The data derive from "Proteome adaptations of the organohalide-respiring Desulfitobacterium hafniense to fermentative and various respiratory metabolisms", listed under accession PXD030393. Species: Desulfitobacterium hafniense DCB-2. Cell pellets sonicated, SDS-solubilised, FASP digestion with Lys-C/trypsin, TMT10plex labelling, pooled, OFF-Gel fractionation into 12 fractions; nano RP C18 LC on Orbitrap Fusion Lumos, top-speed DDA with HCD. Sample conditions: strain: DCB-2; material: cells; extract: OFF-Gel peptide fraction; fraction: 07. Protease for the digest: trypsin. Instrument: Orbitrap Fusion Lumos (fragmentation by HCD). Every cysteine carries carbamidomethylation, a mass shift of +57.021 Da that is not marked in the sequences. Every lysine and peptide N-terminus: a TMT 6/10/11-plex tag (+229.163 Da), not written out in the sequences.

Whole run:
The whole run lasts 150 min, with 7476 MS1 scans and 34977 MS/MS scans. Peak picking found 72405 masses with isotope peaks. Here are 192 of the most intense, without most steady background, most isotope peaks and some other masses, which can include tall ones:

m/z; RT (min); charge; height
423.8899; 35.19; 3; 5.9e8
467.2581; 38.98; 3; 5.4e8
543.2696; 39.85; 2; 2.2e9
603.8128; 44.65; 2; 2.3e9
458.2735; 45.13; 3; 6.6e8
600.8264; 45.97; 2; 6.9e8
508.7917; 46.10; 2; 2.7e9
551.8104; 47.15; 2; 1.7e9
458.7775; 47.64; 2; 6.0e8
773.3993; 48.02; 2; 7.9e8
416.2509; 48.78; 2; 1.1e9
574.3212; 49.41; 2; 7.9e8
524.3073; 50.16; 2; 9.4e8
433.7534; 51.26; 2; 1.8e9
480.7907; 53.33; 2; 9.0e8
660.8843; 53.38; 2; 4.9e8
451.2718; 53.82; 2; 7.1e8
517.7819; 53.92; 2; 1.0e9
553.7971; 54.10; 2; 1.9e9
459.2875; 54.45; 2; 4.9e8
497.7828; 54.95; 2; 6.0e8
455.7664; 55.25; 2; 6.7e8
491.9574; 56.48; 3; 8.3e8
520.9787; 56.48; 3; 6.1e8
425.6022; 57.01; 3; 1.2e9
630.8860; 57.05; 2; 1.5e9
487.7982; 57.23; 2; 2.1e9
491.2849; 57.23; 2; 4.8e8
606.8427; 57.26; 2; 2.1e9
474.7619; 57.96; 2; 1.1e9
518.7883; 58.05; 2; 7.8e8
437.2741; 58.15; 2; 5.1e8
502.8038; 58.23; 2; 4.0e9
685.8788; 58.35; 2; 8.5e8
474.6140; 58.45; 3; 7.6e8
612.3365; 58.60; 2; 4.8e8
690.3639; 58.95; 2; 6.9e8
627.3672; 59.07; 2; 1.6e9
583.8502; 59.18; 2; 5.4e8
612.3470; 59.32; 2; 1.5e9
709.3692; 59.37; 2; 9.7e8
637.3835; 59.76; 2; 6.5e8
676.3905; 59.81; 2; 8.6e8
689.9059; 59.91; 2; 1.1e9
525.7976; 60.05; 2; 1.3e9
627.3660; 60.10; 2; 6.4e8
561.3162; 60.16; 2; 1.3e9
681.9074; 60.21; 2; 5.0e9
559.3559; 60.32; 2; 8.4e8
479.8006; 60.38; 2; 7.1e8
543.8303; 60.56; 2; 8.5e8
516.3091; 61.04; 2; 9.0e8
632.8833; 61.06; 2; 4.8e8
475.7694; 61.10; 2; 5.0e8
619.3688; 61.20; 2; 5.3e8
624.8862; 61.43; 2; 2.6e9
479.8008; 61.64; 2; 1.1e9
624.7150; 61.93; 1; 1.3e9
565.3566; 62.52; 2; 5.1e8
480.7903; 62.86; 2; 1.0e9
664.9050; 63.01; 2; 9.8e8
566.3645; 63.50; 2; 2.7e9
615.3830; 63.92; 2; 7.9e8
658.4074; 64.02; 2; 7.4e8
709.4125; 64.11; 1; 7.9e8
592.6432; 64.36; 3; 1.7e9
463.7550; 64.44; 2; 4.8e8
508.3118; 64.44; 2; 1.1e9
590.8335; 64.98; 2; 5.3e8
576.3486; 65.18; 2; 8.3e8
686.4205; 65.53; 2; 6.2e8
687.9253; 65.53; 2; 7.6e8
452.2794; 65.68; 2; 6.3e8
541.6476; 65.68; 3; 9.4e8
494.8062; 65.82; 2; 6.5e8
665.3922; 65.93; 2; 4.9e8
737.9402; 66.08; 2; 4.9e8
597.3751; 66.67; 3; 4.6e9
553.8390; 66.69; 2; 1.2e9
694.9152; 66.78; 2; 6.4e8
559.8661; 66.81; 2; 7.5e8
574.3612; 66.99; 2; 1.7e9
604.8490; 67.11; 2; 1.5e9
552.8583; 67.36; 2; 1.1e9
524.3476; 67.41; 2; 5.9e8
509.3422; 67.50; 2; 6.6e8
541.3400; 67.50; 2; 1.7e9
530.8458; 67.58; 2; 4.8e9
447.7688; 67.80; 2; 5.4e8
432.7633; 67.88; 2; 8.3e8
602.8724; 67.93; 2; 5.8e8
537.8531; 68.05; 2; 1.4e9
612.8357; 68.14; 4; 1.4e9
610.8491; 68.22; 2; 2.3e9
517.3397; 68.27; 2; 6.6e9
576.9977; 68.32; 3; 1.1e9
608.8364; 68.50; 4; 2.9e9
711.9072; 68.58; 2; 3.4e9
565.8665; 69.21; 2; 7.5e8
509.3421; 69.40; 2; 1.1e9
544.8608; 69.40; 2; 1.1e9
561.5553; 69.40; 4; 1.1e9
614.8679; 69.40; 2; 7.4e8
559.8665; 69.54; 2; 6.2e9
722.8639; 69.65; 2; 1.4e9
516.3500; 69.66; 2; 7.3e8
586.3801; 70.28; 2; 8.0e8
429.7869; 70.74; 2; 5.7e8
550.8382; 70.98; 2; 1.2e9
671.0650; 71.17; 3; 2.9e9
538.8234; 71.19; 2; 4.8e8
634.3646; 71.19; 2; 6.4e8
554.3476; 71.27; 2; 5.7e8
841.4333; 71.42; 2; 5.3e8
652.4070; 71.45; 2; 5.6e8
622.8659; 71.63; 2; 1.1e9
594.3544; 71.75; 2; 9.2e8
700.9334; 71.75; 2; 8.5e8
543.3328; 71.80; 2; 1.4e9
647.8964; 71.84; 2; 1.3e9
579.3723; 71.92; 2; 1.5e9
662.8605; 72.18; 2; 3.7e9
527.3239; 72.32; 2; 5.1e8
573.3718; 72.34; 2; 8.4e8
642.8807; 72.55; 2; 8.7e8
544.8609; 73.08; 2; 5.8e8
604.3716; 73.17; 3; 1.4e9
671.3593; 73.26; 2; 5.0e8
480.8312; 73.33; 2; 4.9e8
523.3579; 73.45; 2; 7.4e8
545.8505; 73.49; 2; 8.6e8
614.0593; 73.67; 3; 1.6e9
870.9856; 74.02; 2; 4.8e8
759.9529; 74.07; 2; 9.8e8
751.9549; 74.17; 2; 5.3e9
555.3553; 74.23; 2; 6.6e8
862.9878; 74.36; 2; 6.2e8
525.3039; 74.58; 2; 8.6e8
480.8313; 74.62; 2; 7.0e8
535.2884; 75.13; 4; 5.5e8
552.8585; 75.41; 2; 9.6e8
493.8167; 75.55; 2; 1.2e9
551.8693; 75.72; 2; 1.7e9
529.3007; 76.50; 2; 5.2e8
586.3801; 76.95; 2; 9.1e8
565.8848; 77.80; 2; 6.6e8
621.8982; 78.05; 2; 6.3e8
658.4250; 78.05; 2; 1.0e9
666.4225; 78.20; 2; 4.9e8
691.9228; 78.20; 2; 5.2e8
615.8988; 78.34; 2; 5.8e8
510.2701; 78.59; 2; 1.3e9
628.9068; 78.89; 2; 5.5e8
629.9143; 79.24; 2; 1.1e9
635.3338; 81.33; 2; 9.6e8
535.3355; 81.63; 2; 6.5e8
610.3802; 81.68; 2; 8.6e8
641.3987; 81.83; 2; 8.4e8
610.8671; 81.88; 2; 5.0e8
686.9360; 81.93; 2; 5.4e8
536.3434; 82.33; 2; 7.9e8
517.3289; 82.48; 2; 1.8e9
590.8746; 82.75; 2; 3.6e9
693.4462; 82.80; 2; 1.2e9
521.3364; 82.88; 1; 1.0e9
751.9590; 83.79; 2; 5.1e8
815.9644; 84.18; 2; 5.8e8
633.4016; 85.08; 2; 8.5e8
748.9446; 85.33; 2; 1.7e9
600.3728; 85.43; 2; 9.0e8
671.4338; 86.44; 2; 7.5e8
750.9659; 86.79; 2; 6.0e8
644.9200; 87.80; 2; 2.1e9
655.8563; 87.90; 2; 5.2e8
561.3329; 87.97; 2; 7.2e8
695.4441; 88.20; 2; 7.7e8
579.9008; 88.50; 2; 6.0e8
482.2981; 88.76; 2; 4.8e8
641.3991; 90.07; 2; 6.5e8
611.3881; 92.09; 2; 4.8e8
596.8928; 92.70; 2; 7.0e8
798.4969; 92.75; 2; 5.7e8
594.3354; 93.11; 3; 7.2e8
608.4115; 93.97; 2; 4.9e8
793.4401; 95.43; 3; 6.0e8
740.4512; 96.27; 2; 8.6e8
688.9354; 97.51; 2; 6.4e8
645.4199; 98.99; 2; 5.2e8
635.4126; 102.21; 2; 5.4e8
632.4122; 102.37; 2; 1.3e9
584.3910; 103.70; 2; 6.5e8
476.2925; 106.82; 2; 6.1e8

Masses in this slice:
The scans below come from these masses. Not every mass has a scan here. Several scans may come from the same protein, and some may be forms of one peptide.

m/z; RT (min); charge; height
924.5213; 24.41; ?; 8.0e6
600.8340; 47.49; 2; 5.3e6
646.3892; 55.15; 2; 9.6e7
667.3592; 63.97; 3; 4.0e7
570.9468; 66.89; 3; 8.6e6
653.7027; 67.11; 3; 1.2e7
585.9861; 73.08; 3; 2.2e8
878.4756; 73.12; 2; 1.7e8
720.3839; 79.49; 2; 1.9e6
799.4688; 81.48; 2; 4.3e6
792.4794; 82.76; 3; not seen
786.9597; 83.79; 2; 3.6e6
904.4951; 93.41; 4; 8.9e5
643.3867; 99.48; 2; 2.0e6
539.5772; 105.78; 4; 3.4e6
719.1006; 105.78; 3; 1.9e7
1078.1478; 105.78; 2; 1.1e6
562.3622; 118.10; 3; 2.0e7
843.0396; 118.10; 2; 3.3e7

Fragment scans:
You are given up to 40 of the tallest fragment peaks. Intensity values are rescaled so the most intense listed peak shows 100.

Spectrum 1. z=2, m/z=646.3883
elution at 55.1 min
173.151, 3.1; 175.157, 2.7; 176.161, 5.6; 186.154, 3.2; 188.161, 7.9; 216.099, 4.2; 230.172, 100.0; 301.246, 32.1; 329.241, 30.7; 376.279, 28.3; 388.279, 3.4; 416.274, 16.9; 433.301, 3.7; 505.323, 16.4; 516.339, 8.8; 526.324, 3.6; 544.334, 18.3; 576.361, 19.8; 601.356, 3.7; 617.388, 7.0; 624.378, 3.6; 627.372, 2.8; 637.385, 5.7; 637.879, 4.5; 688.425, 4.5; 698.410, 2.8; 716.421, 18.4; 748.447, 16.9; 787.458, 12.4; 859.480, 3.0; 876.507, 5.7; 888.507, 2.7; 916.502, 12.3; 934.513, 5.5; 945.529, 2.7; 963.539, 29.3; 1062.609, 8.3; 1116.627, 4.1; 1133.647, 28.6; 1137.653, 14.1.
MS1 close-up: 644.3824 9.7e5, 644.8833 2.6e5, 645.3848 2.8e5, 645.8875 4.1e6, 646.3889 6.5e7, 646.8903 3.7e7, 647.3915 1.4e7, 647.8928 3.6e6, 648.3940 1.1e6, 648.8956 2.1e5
Ranked matches:
  VSQTAAEK (confidence 99%)
From: Large ribosomal subunit protein uL15 (rplO, B8G1Y5)
Peaks accounted for:
216.099	int SQ
230.172	tag ion
301.246	a1+
329.241	b1+
376.279	y1+
388.279	a2+
416.274	b2+
505.323	y2+
516.339	a3+
526.324	b3-H2O+
544.334	b3+
576.361	y3+
627.372	b4-H2O+
637.385	p-H2O++
637.879	p-NH3++
688.425	a5+
698.410	b5-H2O+
716.421	b5+
748.447	y5+
787.458	b6+
859.480	y6-NH3+
876.507	y6+
888.507	a7+
916.502	b7+
945.529	y7-H2O+
963.539	y7+

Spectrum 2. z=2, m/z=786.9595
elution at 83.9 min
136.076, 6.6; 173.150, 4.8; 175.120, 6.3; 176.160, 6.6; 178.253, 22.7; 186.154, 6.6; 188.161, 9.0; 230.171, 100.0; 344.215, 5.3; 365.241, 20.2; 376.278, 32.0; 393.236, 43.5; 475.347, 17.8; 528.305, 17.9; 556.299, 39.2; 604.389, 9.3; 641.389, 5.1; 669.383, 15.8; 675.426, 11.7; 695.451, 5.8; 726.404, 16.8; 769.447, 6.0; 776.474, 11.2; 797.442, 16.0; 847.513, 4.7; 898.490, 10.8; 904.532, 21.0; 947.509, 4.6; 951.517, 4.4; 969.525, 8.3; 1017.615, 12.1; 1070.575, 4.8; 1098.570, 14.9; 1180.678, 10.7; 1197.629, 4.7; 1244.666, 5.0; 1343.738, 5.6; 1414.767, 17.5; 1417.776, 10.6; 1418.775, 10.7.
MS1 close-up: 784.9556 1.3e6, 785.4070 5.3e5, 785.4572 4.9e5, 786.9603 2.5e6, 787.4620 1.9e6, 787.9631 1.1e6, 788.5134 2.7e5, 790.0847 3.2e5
Ranked matches:
  YYLGATAEVK (confidence 99%)
From: Efflux transporter, RND family, MFP subunit (Dhaf_3233, B8G1J9)
Peaks accounted for:
136.076	immonium Y
230.171	tag ion
365.241	a1+
376.278	y1+
393.236	b1+
475.347	y2+
528.305	a2+
556.299	b2+
604.389	y3+
641.389	a3+
669.383	b3+
675.426	y4+
726.404	b4+
769.447	a5+
776.474	y5+
797.442	b5+
847.513	y6+
898.490	b6+
904.532	y7+
951.517	b7-H2O+
969.525	b7+
1017.615	y8+
1070.575	a8+
1098.570	b8+
1180.678	y9+
1197.629	b9+

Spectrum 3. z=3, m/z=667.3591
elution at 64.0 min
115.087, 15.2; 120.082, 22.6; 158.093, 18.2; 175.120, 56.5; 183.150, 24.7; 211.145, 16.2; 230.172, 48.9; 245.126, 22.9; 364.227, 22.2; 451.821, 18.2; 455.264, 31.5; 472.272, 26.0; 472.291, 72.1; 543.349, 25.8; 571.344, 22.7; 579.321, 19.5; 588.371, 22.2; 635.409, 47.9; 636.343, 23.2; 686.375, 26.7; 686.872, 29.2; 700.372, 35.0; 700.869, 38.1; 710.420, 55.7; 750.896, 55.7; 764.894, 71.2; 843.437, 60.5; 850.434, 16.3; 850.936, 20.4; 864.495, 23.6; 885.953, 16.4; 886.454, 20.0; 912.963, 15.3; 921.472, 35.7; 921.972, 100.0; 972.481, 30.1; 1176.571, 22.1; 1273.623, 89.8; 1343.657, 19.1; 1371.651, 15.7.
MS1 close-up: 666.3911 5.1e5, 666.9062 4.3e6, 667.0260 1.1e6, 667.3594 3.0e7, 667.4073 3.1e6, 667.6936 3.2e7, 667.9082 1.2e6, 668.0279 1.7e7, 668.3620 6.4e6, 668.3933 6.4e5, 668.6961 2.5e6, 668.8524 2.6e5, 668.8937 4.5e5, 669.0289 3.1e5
Ranked matches:
  AGGGVRPGFEGGQQ[Deamidated]PLSR (confidence 70%)
  AGGGVRPGFEGGQ[Deamidated]QPLSR (confidence 25%)
These differ only in where the modification sits.
From: Large ribosomal subunit protein uL15 (rplO, B8G1Y5)
Fragments explained for the leading candidate:
120.082	immonium F
158.093	y1-NH3+
175.120	y1+
183.150	int PL-CO
211.145	int PL
230.172	tag ion
245.126	y2-NH3+
364.227	b6++
455.264	y4-NH3+
472.272	b4+
472.291	y4+
543.349	a5+
571.344	b5+
579.321	b10++
636.343	b12++
700.372	b13++
700.869	b13++ M+1
710.420	b6-NH3+
764.894	b14++
843.437	y8+
850.434	y17++
850.936	y17++ M+1
864.495	b8-NH3+
972.481	y9+
1176.571	y11+
1273.623	y12+

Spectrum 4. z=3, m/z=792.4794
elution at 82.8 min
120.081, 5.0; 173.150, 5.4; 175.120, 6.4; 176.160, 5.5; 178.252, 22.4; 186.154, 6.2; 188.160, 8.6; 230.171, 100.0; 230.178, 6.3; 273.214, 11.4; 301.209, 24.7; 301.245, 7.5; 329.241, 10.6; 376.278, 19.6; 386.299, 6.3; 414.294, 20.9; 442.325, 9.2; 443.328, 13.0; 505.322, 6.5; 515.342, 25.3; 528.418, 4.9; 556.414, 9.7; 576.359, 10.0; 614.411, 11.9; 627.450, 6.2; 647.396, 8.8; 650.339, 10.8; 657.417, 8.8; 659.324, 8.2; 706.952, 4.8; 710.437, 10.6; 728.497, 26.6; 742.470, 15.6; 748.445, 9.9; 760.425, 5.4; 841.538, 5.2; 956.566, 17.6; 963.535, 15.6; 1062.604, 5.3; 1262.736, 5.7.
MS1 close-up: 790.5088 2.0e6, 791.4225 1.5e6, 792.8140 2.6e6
Compared with scan 1, the neutral mass is about 1083.65 Da heavier. The peaks in common include that scan's y1+, y2+, y3+, y5+ and y7+.
Ranked matches:
  ALTVQVDKVSQTAAEK (confidence 99%)
From: Large ribosomal subunit protein uL15 (rplO, B8G1Y5)
Peaks accounted for:
230.171	tag ion
273.214	a1+
301.209	b1+
376.278	y1+
386.299	a2+
414.294	b2+
505.322	y2+
515.342	b3+
576.359	y3+
614.411	b4+
647.396	y4+
657.417	b8++
706.952	b9++
710.437	y9++
742.470	b5+
748.445	y5+
841.538	b6+
956.566	b7+
963.535	y7+
1062.604	y8+

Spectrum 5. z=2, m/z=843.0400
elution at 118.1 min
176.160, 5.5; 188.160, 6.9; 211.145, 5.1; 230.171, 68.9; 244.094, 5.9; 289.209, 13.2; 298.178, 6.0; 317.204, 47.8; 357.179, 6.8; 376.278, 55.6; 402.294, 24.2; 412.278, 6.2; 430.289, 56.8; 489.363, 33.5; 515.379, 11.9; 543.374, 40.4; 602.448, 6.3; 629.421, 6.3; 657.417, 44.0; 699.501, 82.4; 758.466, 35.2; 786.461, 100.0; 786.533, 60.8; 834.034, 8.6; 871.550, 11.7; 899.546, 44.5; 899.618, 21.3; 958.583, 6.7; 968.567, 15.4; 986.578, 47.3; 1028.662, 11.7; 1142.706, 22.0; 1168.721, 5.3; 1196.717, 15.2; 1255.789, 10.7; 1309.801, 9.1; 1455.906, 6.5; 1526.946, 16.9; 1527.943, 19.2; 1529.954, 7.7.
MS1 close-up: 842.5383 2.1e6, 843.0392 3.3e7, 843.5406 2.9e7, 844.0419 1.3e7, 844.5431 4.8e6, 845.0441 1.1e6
Ranked matches:
  SLLNEISPLLK (confidence 99%)
From: Glutamine synthetase catalytic region (Dhaf_1327, B8G265)
Peaks accounted for:
211.145	int PL
230.171	tag ion
244.094	int NE
289.209	a1+
298.178	int ISP
317.204	b1+
357.179	int LNE
376.278	y1+
402.294	a2+
412.278	b2-H2O+
430.289	b2+
489.363	y2+
515.379	a3+
543.374	b3+
602.448	y3+
629.421	a4+
657.417	b4+
699.501	y4+
758.466	a5+
786.461	b5+
786.533	y5+
834.034	p-H2O++
871.550	a6+
899.546	b6+
899.618	y6+
958.583	a7+
968.567	b7-H2O+
986.578	b7+
1028.662	y7+
1142.706	y8+
1168.721	a9+
1196.717	b9+
1255.789	y9+
1309.801	b10+

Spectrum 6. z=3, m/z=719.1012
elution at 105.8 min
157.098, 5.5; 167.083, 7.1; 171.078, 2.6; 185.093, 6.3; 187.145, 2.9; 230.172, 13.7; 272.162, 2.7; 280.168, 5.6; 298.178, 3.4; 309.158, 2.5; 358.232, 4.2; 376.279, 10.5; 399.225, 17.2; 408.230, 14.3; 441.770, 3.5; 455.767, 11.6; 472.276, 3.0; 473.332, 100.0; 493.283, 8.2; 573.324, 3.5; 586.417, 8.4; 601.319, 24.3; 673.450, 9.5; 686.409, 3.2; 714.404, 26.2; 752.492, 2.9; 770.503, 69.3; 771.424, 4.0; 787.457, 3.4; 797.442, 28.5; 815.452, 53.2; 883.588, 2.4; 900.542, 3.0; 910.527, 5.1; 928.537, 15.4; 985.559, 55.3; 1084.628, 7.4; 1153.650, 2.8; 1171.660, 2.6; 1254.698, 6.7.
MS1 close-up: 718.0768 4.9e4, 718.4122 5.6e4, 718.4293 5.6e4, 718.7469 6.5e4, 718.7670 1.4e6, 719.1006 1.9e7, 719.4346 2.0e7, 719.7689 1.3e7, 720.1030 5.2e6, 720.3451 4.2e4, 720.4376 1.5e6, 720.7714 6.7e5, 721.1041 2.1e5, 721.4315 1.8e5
Ranked matches:
  QGGELTIGVSTLPSLPK (confidence 99%)
From: Glutamine synthetase catalytic region (Dhaf_1327, B8G265)
Peaks accounted for:
157.098	int GV
167.083	int PS-H2O
185.093	int PS
230.172	tag ion
272.162	int TIG
280.168	int LPS-H2O
298.178	int LPS
358.232	b1+
376.279	y1+
399.225	int STLP
472.276	b3+
473.332	y2+
573.324	a4+
586.417	y3+
601.319	b4+
673.450	y4+
686.409	a5+
714.404	b5+
752.492	y5-H2O+
770.503	y5+
787.457	a6+
797.442	b6-H2O+
815.452	b6+
883.588	y6+
900.542	a7+
910.527	b7-H2O+
928.537	b7+
985.559	b8+
1084.628	b9+
1153.650	b10-H2O+
1171.660	b10+
1254.698	b11-H2O+

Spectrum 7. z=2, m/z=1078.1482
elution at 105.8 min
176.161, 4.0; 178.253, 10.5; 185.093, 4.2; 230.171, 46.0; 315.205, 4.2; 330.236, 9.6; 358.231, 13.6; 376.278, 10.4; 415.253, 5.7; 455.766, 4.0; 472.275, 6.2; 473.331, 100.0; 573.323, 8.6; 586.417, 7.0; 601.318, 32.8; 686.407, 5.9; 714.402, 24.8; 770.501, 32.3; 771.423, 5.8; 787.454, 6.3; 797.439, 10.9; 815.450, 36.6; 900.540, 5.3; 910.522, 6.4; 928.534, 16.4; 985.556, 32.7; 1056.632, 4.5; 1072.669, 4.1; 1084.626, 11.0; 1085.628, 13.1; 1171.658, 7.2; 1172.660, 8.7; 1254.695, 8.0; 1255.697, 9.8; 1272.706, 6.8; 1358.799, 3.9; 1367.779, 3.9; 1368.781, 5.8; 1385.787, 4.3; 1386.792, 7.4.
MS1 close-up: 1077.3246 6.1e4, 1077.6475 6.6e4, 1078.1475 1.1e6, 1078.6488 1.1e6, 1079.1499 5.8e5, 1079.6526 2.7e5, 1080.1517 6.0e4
Same neutral mass as scan 6, in a different charge state and at about the same time. The peaks in common include that scan's b7+, b8+, b9+, b10+, y1+, y2+, y3+ and y5+.
Ranked matches:
  QGGELTIGVSTLPSLPK (confidence 99%)
From: Glutamine synthetase catalytic region (Dhaf_1327, B8G265)
Peaks accounted for:
185.093	int PS
230.171	tag ion
330.236	a1+
358.231	b1+
376.278	y1+
415.253	b2+
472.275	b3+
473.331	y2+
573.323	a4+
586.417	y3+
601.318	b4+
686.407	a5+
714.402	b5+
770.501	y5+
787.454	a6+
797.439	b6-H2O+
815.450	b6+
900.540	a7+
910.522	b7-H2O+
928.534	b7+
985.556	b8+
1056.632	a9+
1084.626	b9+
1085.628	b9+ M+1
1171.658	b10+
1172.660	b10+ M+1
1254.695	b11-H2O+
1255.697	b11-H2O+ M+1
1272.706	b11+
1367.779	b12-H2O+
1368.781	b12-H2O+ M+1
1385.787	b12+

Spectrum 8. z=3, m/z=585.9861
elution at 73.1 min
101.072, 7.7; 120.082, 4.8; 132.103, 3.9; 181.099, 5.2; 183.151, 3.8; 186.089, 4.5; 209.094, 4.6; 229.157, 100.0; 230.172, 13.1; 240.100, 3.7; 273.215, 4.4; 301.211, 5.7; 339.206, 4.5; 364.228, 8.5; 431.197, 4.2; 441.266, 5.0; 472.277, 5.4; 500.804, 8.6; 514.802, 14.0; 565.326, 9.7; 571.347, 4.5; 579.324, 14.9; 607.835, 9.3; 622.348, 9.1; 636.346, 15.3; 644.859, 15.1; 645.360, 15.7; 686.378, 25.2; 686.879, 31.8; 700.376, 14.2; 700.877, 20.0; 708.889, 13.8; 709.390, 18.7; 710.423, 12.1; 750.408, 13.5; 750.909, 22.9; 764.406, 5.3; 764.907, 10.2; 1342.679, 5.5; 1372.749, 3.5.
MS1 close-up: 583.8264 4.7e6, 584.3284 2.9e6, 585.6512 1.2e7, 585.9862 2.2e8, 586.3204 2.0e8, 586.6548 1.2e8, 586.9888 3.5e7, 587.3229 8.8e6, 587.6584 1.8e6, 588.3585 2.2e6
Ranked matches:
  AGGGVRPGFEGGQQPL (confidence 99%)
From: Large ribosomal subunit protein uL15 (rplO, B8G1Y5)
Peaks accounted for:
101.072	immonium Q
120.082	immonium F
132.103	y1+
186.089	int GQ
229.157	y2+
230.172	tag ion
273.215	a1+
301.211	b1+
339.206	y3-H2O+
364.228	b6++
431.197	int PGFE
441.266	b8++
472.277	b4+
514.802	b9++
571.347	b5+
579.324	b10++
607.835	b11++
636.346	b12++
700.376	b13++
700.877	b13++ M+1
710.423	b6-NH3+
764.406	b14++

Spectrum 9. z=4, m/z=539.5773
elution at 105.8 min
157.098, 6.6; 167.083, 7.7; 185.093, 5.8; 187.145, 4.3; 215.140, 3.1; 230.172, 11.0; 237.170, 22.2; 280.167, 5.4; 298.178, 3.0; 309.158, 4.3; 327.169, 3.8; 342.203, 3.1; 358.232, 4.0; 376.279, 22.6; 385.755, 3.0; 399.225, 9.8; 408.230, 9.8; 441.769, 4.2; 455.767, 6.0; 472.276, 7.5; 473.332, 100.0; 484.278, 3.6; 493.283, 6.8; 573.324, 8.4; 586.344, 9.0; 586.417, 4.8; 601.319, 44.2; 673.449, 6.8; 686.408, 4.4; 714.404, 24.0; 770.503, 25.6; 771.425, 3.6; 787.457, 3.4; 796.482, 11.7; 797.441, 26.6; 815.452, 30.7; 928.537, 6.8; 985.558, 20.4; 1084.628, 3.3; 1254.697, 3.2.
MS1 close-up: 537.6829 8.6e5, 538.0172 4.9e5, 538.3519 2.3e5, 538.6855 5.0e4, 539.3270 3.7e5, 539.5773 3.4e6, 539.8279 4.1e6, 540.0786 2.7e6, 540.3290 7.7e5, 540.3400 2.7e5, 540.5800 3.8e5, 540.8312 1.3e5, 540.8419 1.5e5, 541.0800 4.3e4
Same neutral mass as scan 6, at another charge and at about the same time. Recurring here: that scan's b7+, b8+, b9+, y1+, y2+, y3+, y4+ and y5+.
Ranked matches:
  QGGELTIGVSTLPSLPK (confidence 99%)
From: Glutamine synthetase catalytic region (Dhaf_1327, B8G265)
Peaks accounted for:
157.098	int GV
167.083	int PS-H2O
185.093	int PS
187.145	int LT-CO
215.140	int LT
230.172	tag ion
237.170	y2++
280.167	int LPS-H2O
298.178	int LPS
358.232	b1+
376.279	y1+
385.755	y5++
399.225	int STLP
472.276	b3+
473.332	y2+
573.324	a4+
586.417	y3+
601.319	b4+
673.449	y4+
686.408	a5+
714.404	b5+
770.503	y5+
787.457	a6+
797.441	b6-H2O+
815.452	b6+
928.537	b7+
985.558	b8+
1084.628	b9+
1254.697	b11-H2O+

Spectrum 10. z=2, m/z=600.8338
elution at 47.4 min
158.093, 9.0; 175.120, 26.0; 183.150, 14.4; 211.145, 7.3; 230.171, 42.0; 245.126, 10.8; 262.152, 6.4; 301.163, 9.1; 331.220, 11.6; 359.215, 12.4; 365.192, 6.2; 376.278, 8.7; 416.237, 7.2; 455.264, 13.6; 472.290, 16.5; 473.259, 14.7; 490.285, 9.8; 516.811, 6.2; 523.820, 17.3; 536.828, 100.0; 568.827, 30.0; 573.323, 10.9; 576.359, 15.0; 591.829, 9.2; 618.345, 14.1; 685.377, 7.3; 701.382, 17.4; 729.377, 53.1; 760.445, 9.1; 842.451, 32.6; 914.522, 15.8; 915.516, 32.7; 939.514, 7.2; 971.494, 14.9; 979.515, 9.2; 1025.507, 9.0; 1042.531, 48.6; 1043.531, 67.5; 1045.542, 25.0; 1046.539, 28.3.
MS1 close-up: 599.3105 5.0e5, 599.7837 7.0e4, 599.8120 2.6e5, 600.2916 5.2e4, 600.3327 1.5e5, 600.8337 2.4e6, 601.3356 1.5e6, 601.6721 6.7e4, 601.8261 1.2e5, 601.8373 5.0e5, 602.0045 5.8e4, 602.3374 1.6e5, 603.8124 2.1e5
Ranked matches:
  EGGQQPLSR (confidence 99%)
From: Large ribosomal subunit protein uL15 (rplO, B8G1Y5)
Peaks accounted for:
158.093	y1-NH3+
175.120	y1+
230.171	tag ion
245.126	y2-NH3+
262.152	y2+
331.220	a1+
359.215	b1+
416.237	b2+
455.264	y4-NH3+
472.290	y4+
473.259	b3+
591.829	p-H2O++
701.382	a5+
729.377	b5+
842.451	y8+
939.514	b7+

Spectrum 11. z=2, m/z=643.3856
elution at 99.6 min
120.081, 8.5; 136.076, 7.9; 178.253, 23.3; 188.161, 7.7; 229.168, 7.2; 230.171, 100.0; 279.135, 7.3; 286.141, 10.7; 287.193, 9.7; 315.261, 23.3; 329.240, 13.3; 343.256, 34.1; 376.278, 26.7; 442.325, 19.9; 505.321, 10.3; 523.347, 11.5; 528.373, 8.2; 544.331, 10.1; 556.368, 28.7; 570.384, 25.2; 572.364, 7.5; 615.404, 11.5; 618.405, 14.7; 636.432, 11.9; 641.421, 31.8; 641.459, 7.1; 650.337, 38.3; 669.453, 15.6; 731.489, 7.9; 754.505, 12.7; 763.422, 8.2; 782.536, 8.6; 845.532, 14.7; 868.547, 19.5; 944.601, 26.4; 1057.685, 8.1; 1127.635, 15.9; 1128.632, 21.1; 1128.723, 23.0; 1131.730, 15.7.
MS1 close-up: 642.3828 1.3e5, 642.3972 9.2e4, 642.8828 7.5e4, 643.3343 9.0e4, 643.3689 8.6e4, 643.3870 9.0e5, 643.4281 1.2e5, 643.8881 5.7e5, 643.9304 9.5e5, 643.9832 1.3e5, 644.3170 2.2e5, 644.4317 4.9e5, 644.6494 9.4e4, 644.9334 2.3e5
Ranked matches:
  GFTN[Deamidated]IFK (confidence 95%)
From: Large ribosomal subunit protein uL15 (rplO, B8G1Y5)
Peaks accounted for:
120.081	immonium F
230.171	tag ion
287.193	b1+
376.278	y1+
523.347	y2+
636.432	y3+
650.337	b4+
763.422	b5+

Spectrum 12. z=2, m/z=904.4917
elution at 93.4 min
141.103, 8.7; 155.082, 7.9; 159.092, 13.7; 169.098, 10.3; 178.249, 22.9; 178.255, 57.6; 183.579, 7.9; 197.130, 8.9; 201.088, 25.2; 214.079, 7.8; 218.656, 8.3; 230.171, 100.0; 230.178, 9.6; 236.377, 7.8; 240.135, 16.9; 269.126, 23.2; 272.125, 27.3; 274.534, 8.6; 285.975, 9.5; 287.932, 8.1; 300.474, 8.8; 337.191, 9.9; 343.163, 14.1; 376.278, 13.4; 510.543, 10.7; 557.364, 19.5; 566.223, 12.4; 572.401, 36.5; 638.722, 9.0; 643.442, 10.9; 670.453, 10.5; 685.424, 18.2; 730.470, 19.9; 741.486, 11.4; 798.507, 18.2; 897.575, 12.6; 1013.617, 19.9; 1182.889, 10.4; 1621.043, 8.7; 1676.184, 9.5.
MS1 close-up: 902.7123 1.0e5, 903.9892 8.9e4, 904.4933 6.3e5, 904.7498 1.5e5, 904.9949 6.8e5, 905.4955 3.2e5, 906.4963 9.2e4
Ranked matches: unknown

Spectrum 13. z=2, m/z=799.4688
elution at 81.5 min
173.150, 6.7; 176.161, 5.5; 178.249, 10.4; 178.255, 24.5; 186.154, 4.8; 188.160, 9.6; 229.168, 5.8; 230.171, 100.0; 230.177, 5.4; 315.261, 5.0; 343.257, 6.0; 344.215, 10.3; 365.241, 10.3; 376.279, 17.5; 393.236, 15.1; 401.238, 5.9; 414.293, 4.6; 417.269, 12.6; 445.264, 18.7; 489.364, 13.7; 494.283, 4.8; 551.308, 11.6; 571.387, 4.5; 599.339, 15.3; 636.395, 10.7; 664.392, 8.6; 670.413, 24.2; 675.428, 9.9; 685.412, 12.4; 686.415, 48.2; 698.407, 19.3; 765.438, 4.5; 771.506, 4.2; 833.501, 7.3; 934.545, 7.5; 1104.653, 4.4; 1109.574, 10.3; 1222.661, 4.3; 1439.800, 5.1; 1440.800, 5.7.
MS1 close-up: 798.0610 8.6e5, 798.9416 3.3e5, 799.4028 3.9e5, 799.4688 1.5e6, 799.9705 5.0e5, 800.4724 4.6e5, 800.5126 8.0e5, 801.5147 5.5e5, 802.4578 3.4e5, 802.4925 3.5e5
Ranked matches:
  YTGLTSAGELK (confidence 99%)
From: Efflux transporter, RND family, MFP subunit (Dhaf_3233, B8G1J9)
Peaks accounted for:
230.171	tag ion
365.241	a1+
376.279	y1+
393.236	b1+
489.364	y2+
494.283	b2+
551.308	b3+
636.395	a4+
664.392	b4+
675.428	y4+
765.438	b5+
833.501	y6+
934.545	y7+
1104.653	y9+
1109.574	b9+
1222.661	b10+

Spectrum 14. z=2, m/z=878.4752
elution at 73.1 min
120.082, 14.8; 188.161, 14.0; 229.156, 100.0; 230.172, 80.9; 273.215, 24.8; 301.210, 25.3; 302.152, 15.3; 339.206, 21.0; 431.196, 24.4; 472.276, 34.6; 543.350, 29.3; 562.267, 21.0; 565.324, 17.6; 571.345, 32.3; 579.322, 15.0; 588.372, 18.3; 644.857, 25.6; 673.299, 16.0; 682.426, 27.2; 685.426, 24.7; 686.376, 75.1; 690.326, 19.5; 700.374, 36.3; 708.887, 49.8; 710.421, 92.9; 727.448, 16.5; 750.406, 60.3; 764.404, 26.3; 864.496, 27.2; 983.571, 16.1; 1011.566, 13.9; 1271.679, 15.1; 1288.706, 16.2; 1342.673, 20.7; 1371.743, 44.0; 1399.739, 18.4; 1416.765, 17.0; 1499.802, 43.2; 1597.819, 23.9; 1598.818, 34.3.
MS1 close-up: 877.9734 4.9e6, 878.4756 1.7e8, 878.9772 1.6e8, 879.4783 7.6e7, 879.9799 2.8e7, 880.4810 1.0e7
The same neutral mass as scan 8, at another charge and at about the same time. Recurring here: scan 8's b1+, b4+, b5+, b10++, b13++, b14++ and y2+.
Ranked matches:
  AGGGVRPGFEGGQQPL (confidence 99%)
From: Large ribosomal subunit protein uL15 (rplO, B8G1Y5)
Peaks accounted for:
120.082	immonium F
229.156	y2+
230.172	tag ion
273.215	a1+
301.210	b1+
302.152	int PGF
339.206	y3-H2O+
431.196	int PGFE
472.276	b4+
543.350	a5+
571.345	b5+
579.322	b10++
700.374	b13++
710.421	b6-NH3+
727.448	b6+
764.404	b14++
864.496	b8-NH3+
1011.566	b9-NH3+
1271.679	b12+
1371.743	a13+
1399.739	b13+

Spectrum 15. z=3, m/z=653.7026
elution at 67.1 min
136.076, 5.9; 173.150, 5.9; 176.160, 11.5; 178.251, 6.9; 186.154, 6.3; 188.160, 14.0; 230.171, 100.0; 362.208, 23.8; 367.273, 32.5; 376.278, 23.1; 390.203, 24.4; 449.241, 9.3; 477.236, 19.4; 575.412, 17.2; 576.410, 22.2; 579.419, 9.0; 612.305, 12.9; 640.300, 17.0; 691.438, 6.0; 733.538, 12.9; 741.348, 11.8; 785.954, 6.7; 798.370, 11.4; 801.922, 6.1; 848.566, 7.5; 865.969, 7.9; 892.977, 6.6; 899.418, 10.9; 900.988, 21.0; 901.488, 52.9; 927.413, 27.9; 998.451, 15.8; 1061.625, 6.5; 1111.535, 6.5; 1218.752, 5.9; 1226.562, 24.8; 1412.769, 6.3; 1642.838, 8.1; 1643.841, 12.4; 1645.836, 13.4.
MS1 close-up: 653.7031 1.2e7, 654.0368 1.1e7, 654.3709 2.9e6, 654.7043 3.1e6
Ranked matches:
  CSYTGEALDKK (confidence 99%)
From: Glutamine synthetase catalytic region (Dhaf_1327, B8G265)
Peaks accounted for:
136.076	immonium Y
230.171	tag ion
362.208	a1+
367.273	y2++
376.278	y1+
390.203	b1+
449.241	a2+
477.236	b2+
612.305	a3+
640.300	b3+
733.538	y2+
741.348	b4+
798.370	b5+
848.566	y3+
899.418	a6+
927.413	b6+
998.451	b7+
1111.535	b8+
1218.752	y7+
1226.562	b9+

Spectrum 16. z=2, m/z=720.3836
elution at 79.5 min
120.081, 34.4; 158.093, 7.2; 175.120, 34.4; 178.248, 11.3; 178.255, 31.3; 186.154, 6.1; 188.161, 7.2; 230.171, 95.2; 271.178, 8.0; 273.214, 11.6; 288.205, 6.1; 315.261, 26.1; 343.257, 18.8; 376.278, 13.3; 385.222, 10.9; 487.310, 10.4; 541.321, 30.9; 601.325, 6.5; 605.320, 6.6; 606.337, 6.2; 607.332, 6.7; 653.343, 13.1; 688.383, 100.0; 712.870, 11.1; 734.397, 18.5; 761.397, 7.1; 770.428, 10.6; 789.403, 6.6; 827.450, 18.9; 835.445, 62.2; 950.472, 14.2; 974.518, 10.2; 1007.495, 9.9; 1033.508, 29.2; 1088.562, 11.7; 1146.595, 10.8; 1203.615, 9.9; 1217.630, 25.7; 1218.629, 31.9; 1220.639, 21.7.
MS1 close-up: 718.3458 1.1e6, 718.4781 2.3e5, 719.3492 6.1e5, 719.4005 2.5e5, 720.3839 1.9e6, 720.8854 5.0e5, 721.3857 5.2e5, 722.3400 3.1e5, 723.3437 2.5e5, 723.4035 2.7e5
Ranked matches:
  LM[Oxidation]DTQGFNIR (confidence 99%)
From: Efflux transporter, RND family, MFP subunit (Dhaf_3233, B8G1J9)
Peaks accounted for:
120.081	immonium F
158.093	y1-NH3+
175.120	y1+
230.171	tag ion
271.178	y2-NH3+
288.205	y2+
315.261	a1+
343.257	b1+
385.222	y3-NH3+
541.321	b3-CH4SO+
605.320	b3+
606.337	y5+
688.383	p-CH4SO++
734.397	y6+
770.428	b5-CH4SO+
827.450	b6-CH4SO+
835.445	y7+
950.472	y8+
974.518	b7-CH4SO+
1033.508	y9-CH4SO+
1088.562	b8-CH4SO+

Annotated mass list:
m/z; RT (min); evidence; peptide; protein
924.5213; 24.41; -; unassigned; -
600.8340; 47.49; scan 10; EGGQQPLSR; rplO
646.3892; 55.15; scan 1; VSQTAAEK; rplO
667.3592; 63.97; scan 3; AGGGVRPGFEGGQQ[Deamidated]PLSR (site uncertain); rplO
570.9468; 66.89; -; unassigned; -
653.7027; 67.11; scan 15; CSYTGEALDKK; Glutamine synthetase catalytic region (B8G265)
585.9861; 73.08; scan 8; AGGGVRPGFEGGQQPL; rplO
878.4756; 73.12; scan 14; AGGGVRPGFEGGQQPL; rplO
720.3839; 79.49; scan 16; LM[Oxidation]DTQGFNIR; Efflux transporter, RND family, MFP subunit (B8G1J9)
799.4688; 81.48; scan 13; YTGLTSAGELK; Efflux transporter, RND family, MFP subunit (B8G1J9)
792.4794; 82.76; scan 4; ALTVQVDKVSQTAAEK; rplO
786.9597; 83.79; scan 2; YYLGATAEVK; Efflux transporter, RND family, MFP subunit (B8G1J9)
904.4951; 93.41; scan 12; unassigned; -
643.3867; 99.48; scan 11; GFTN[Deamidated]IFK; rplO
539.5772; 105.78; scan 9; QGGELTIGVSTLPSLPK; Glutamine synthetase catalytic region (B8G265)
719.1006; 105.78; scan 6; QGGELTIGVSTLPSLPK; Glutamine synthetase catalytic region (B8G265)
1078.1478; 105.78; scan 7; QGGELTIGVSTLPSLPK; Glutamine synthetase catalytic region (B8G265)
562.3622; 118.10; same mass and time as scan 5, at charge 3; SLLNEISPLLK; Glutamine synthetase catalytic region (B8G265)
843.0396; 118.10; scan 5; SLLNEISPLLK; Glutamine synthetase catalytic region (B8G265)

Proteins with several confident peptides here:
- Scans 1, 3, 4, 8, 10, 11 and 14: 6 peptides of Large ribosomal subunit protein uL15 (rplO, B8G1Y5). These scans cover residues 42-59, 65-71 and 121-136 of its 147 residues.
- Scans 2, 13 and 16: 3 peptides of Efflux transporter, RND family, MFP subunit (Dhaf_3233, B8G1J9). These scans cover residues 54-64, 269-278 and 317-326 of its 361 residues.
- Scans 5, 6, 7, 9 and 15: 3 peptides of Glutamine synthetase catalytic region (Dhaf_1327, B8G265). These scans cover residues 147-157, 412-428 and 618-628 of its 697 residues.